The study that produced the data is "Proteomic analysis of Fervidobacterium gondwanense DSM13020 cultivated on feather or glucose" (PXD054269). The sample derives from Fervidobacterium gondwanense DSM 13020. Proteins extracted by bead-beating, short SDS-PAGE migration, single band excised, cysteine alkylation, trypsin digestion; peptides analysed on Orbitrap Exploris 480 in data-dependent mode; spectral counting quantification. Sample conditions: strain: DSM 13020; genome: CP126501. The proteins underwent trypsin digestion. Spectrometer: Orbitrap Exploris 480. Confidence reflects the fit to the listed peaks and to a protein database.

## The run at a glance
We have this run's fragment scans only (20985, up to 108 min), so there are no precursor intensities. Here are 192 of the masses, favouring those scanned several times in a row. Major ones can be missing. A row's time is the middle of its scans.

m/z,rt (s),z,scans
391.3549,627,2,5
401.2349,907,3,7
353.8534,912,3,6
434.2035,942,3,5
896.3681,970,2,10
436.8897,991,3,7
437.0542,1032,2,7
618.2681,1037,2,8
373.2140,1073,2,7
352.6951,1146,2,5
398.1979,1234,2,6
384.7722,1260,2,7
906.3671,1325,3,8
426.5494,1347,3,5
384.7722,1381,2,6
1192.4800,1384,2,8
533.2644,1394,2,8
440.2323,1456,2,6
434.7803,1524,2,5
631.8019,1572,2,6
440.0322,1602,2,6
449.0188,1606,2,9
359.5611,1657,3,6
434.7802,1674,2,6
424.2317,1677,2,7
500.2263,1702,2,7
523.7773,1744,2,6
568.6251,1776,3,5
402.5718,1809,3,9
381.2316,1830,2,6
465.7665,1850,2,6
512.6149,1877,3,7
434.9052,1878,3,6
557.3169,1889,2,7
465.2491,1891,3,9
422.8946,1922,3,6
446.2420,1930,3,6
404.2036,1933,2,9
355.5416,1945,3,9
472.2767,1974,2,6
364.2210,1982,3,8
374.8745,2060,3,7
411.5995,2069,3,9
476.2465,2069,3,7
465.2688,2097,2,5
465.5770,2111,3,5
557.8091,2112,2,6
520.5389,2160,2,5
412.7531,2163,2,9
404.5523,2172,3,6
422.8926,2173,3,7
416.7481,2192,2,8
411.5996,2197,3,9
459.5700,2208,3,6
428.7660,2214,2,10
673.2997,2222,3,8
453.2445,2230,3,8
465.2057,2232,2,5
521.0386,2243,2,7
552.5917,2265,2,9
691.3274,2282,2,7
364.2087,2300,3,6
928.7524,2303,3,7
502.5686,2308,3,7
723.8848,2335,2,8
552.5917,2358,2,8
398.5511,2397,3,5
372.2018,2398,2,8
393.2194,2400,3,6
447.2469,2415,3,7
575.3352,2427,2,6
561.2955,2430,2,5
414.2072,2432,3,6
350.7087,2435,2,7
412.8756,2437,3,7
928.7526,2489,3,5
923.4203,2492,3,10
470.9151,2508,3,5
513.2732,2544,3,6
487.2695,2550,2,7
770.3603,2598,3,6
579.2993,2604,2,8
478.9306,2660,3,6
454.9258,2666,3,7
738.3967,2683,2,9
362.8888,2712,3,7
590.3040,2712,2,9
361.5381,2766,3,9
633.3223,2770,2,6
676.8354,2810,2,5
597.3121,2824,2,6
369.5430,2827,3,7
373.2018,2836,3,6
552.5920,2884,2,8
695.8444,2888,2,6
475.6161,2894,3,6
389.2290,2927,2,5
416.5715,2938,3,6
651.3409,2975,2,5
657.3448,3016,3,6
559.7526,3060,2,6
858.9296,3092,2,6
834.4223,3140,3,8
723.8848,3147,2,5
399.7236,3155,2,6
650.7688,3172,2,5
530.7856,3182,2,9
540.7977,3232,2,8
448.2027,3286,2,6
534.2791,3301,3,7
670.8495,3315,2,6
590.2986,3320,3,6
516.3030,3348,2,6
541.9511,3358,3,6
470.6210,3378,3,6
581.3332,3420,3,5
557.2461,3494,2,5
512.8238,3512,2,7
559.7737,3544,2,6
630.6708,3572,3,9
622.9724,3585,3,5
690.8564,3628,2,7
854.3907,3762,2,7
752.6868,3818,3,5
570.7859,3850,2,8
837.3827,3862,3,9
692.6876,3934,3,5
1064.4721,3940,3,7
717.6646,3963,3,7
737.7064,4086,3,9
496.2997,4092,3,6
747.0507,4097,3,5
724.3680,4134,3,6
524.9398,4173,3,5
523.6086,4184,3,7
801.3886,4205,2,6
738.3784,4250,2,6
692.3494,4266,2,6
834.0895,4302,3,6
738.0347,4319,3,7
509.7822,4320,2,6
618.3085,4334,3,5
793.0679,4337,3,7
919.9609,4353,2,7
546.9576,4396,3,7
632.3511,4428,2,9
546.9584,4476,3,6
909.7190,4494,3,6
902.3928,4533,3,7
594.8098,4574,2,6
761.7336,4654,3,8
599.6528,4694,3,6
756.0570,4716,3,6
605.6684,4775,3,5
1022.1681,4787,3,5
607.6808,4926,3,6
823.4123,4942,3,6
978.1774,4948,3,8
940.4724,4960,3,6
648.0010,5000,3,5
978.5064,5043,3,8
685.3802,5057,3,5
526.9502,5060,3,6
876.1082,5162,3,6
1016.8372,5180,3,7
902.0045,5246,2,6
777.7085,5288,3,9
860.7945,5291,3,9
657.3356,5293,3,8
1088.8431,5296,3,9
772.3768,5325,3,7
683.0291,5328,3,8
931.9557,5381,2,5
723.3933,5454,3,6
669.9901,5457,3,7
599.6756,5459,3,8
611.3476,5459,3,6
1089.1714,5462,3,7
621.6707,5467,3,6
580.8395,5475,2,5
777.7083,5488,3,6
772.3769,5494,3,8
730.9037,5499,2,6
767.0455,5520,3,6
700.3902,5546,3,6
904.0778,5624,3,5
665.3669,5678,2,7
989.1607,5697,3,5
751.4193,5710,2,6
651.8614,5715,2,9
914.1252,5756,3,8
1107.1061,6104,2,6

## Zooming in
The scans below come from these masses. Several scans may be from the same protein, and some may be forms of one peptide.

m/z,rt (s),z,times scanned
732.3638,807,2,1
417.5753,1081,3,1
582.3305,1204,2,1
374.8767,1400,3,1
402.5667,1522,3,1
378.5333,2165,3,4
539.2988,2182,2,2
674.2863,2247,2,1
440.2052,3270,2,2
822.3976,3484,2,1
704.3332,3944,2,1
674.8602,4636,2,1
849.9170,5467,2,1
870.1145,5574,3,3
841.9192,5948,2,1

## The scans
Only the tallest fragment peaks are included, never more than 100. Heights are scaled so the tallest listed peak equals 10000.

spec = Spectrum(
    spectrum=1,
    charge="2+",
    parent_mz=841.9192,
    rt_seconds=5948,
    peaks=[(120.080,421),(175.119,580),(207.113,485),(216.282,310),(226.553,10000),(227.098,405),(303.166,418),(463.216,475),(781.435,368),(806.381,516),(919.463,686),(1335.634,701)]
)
Proposed sequence: FSIDTSILEEMLER - 90%
Protein: Beta sliding clamp (SAMN02745226_01114, A0A1M7SPJ5)
Annotation: y11 = 1335.634 | y7 = 919.463 | y1 = 175.119 | y6 = 806.381 | a2 = 207.113 | b4 = 463.216 | imm(F) = 120.080

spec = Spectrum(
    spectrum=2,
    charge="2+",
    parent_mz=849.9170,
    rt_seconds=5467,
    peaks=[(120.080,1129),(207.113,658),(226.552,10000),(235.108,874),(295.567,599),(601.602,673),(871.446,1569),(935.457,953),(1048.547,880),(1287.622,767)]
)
Proposed sequence: FSIDTSILEEM[Oxidation]LER - 60%
Protein: Beta sliding clamp (SAMN02745226_01114, A0A1M7SPJ5), if the peptide is right
Annotation: y7-CH4SO = 871.446 | imm(F) = 120.080 | y7 = 935.457 | y8 = 1048.547 | b2 = 235.108 | a2 = 207.113

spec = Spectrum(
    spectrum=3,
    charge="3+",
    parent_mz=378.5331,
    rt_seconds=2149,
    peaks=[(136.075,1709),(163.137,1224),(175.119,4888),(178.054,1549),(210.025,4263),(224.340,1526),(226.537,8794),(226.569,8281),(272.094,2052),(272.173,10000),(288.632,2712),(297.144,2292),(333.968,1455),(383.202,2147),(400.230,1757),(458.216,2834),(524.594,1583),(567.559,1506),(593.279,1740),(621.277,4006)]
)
Proposed sequence: unknown

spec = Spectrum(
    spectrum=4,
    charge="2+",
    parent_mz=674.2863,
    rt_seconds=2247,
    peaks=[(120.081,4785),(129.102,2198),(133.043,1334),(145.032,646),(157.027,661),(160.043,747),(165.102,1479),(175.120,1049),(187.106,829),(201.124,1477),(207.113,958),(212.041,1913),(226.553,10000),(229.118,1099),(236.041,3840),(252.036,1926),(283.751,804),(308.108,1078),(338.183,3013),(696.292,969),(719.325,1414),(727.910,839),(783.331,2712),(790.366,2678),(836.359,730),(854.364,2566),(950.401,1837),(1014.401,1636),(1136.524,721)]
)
Proposed sequence: VSFC[Carbamidomethyl]ASSESAM[Oxidation]R - 99%
Protein: Beta sliding clamp (SAMN02745226_01114, A0A1M7SPJ5)
Annotation: imm(F) = 120.081 | y7 = 783.331 | y8-CH4SO = 790.366 | y8 = 854.364 | y9-CH4SO = 950.401 | y9 = 1014.401 | imm(C(cam)) = 133.043 | y1 = 175.120 | y6 = 696.292 | b2 = 187.106 | y8-H2O = 836.359

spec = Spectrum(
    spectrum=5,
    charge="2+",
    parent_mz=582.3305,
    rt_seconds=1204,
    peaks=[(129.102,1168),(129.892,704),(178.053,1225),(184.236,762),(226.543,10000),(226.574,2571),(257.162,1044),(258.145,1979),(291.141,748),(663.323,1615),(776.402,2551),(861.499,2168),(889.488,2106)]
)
Proposed sequence: RYTNQLIQK - 90%
Protein: NADH-FMN oxidoreductase RutF, flavin reductase (DIM6/NTAB) family (SAMN02745226_01266, A0A1M7SV64)
Annotation: b6 = 776.402 | a7 = 861.499 | b7 = 889.488 | y2-NH3 = 258.145 | b5 = 663.323 | y1-H2O = 129.102 | y2-H2O = 257.162

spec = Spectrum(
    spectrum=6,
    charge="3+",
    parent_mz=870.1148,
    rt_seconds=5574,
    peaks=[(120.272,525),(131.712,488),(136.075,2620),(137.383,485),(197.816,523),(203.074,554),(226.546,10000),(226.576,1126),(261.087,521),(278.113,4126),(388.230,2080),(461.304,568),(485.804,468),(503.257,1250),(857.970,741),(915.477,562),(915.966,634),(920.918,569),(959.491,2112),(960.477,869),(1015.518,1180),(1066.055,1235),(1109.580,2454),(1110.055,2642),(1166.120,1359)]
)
Proposed sequence: YNISTISDIERFPIIEVDN[Deamidated]GGVR - 90%
Protein: Beta sliding clamp (SAMN02745226_01114, A0A1M7SPJ5)
Annotation: b2 = 278.113 | imm(Y) = 136.075 | y20^2 = 1109.580 | y9 = 959.491 | y4 = 388.230 | y21^2 = 1166.120 | y5 = 503.257 | y19^2 = 1066.055 | y18^2 = 1015.518 | y15^2 = 857.970 | y16^2 = 915.477 | b2-NH3 = 261.087

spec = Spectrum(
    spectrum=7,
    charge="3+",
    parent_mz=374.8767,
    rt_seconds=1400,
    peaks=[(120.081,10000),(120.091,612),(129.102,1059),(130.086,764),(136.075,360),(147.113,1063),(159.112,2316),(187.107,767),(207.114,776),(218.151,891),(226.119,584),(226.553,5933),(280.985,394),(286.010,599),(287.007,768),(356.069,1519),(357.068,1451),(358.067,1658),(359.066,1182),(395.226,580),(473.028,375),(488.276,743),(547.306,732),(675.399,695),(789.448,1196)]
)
Proposed sequence: FSVNKSEIAK - 99%
Protein: Beta sliding clamp (SAMN02745226_01114, A0A1M7SPJ5)
Annotation: imm(F) = 120.081 | int. SV-CO = 159.112 | y7 = 789.448 | y1 = 147.113 | y1-H2O = 129.102 | y2 = 218.151 | a2 = 207.114 | int. SV = 187.107 | y1-NH3 = 130.086 | y9^2 = 488.276 | y5 = 547.306 | y6 = 675.399 | y7^2 = 395.226

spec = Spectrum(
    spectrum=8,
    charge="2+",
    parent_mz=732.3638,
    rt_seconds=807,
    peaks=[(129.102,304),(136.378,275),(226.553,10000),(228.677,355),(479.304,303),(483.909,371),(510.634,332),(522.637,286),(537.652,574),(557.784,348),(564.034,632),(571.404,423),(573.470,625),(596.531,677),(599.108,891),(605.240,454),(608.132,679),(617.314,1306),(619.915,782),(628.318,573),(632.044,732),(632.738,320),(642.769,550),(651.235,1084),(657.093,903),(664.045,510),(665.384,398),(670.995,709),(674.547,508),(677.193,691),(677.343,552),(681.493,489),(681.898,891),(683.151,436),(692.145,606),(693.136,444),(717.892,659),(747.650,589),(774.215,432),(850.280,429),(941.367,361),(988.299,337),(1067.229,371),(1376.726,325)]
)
Proposed sequence: unassigned

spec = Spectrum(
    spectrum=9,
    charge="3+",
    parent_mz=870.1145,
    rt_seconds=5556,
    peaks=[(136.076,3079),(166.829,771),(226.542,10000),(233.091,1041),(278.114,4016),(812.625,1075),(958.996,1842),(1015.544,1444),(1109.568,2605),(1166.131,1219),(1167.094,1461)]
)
Proposed sequence: YNISTISDIERFPIIEVDN[Deamidated]GGVR - 45%
Protein: Beta sliding clamp (SAMN02745226_01114, A0A1M7SPJ5), if the peptide is right
Annotation: b2 = 278.114 | imm(Y) = 136.076 | y20^2 = 1109.568 | y17^2 = 958.996 | y18^2 = 1015.544 | y21^2 = 1166.131

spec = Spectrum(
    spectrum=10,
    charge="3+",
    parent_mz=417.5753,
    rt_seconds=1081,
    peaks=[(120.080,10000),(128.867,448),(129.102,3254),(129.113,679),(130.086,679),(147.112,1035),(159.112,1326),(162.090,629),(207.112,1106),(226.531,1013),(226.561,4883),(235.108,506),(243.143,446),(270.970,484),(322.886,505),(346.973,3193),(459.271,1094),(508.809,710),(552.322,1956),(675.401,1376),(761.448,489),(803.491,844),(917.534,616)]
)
Relative to scan 7, the neutral mass is about 128.10 Da heavier. Shared peaks include that scan's y1. Shifted by that mass, divided by the ion's charge: scan 7's y5 to 675.401 (y6 here), y6 to 803.491 (y7 here), y7 to 917.534 (y8 here), y7^2 to 459.271 (y8^2 here), y9^2 to 552.322 (y10^2 here).
Proposed sequence: FSVNKSEIAKK - 99%
Protein: Beta sliding clamp (SAMN02745226_01114, A0A1M7SPJ5)
Annotation: imm(F) = 120.080 | y1-H2O = 129.102 | y10^2 = 552.322 | y6 = 675.401 | a2 = 207.112 | y8^2 = 459.271 | y1 = 147.112 | y7 = 803.491 | y9^2 = 508.809 | y1-NH3 = 130.086 | y8 = 917.534 | b2 = 235.108 | int. NK = 243.143

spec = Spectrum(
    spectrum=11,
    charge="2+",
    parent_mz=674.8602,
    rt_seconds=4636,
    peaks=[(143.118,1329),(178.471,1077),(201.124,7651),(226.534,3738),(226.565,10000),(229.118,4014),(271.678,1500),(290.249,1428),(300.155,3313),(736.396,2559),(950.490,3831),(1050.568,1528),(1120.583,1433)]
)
Proposed sequence: DIAVDVTNFVQK - 90%
Protein: Beta-lysine 5,6-aminomutase alpha subunit (SAMN02745226_01364, A0A1M7SYK7)
Annotation: a2 = 201.124 | b2 = 229.118 | y8 = 950.490 | b3 = 300.155 | y6 = 736.396

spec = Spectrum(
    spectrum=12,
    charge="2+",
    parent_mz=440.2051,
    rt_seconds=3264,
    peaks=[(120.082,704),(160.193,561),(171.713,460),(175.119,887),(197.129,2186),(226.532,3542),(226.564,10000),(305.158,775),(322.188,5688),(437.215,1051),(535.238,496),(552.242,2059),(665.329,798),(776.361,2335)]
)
Proposed sequence: MPVDDFR - 99%
Protein: Uncharacterized protein (SAMN02745226_00535, A0A1M7S630)
Annotation: y2 = 322.188 | y4 = 552.242 | y3 = 437.215 | y1 = 175.119 | y2-NH3 = 305.158 | imm(F) = 120.082

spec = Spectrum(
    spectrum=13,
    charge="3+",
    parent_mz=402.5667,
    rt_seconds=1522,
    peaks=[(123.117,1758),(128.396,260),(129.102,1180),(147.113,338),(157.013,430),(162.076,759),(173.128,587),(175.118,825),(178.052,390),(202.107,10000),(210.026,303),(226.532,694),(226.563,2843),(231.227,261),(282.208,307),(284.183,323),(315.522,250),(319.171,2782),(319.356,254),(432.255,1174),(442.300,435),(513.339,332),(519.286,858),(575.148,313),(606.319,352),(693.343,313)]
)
Proposed sequence: KISIASSSIGSR - 99%
Protein: Beta sliding clamp (SAMN02745226_01114, A0A1M7SPJ5)
Annotation: y3 = 319.171 | y4 = 432.255 | y5 = 519.286 | y1 = 175.118 | b4 = 442.300 | y6 = 606.319 | b5 = 513.339

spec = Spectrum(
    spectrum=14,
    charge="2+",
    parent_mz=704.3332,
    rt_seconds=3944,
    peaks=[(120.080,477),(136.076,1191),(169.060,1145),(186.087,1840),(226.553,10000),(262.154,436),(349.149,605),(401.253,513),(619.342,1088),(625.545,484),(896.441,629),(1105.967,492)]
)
Proposed sequence: GQYYYNPFVEK - 90%
Protein: Beta-lysine 5,6-aminomutase alpha subunit (SAMN02745226_01364, A0A1M7SYK7)
Annotation: b2 = 186.087 | imm(Y) = 136.076 | b2-NH3 = 169.060 | y5 = 619.342 | y7 = 896.441 | b3 = 349.149 | imm(F) = 120.080

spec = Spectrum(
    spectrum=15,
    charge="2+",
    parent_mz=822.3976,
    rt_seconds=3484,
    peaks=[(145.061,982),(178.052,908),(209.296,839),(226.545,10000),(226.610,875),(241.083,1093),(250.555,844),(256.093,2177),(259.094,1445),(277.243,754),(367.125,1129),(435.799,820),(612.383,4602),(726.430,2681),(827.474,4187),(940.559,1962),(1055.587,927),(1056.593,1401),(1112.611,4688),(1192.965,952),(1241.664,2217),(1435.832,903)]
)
Proposed sequence: unidentified

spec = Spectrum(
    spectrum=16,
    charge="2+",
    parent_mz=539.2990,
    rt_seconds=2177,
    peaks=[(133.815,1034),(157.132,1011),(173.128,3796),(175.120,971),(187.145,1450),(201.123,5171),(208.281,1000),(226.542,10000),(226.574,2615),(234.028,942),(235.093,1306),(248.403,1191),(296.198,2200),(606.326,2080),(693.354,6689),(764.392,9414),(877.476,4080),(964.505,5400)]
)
Proposed sequence: ISIASSSIGSR - 99%
Protein: Beta sliding clamp (SAMN02745226_01114, A0A1M7SPJ5)
Annotation: y8 = 764.392 | y7 = 693.354 | y10 = 964.505 | b2 = 201.123 | y9 = 877.476 | a2 = 173.128 | b3-H2O = 296.198 | y6 = 606.326 | y1 = 175.120

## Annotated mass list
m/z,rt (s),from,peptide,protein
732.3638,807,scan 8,not assigned,-
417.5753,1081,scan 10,FSVNKSEIAKK,Beta sliding clamp (A0A1M7SPJ5)
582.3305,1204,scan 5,RYTNQLIQK,"NADH-FMN oxidoreductase RutF, flavin reductase (DIM6/NTAB) family (A0A1M7SV64)"
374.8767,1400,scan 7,FSVNKSEIAK,Beta sliding clamp (A0A1M7SPJ5)
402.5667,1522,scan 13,KISIASSSIGSR,Beta sliding clamp (A0A1M7SPJ5)
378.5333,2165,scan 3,not assigned,-
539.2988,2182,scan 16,ISIASSSIGSR,Beta sliding clamp (A0A1M7SPJ5)
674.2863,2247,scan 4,VSFC[Carbamidomethyl]ASSESAM[Oxidation]R,Beta sliding clamp (A0A1M7SPJ5)
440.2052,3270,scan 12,MPVDDFR,Uncharacterized protein (A0A1M7S630)
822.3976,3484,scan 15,not assigned,-
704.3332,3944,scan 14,GQYYYNPFVEK,"Beta-lysine 5,6-aminomutase alpha subunit (A0A1M7SYK7)"
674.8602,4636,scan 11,DIAVDVTNFVQK,"Beta-lysine 5,6-aminomutase alpha subunit (A0A1M7SYK7)"
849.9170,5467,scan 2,FSIDTSILEEM[Oxidation]LER (uncertain),"Beta sliding clamp (A0A1M7SPJ5), if the peptide is right"
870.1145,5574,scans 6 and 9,YNISTISDIERFPIIEVDN[Deamidated]GGVR,Beta sliding clamp (A0A1M7SPJ5)
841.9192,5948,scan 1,FSIDTSILEEMLER,Beta sliding clamp (A0A1M7SPJ5)

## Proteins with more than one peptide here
- Scans 1, 4, 6, 7, 10, 13 and 16: 7 peptides of Beta sliding clamp (SAMN02745226_01114, A0A1M7SPJ5). These scans cover residues 4-25 and 106-154 of its 367 residues. Scans 2 and 9 may belong here too.
- Scans 11 and 14: 2 peptides of Beta-lysine 5,6-aminomutase alpha subunit (SAMN02745226_01364, A0A1M7SYK7). These scans cover residues 21-32 and 502-512 of its 518 residues.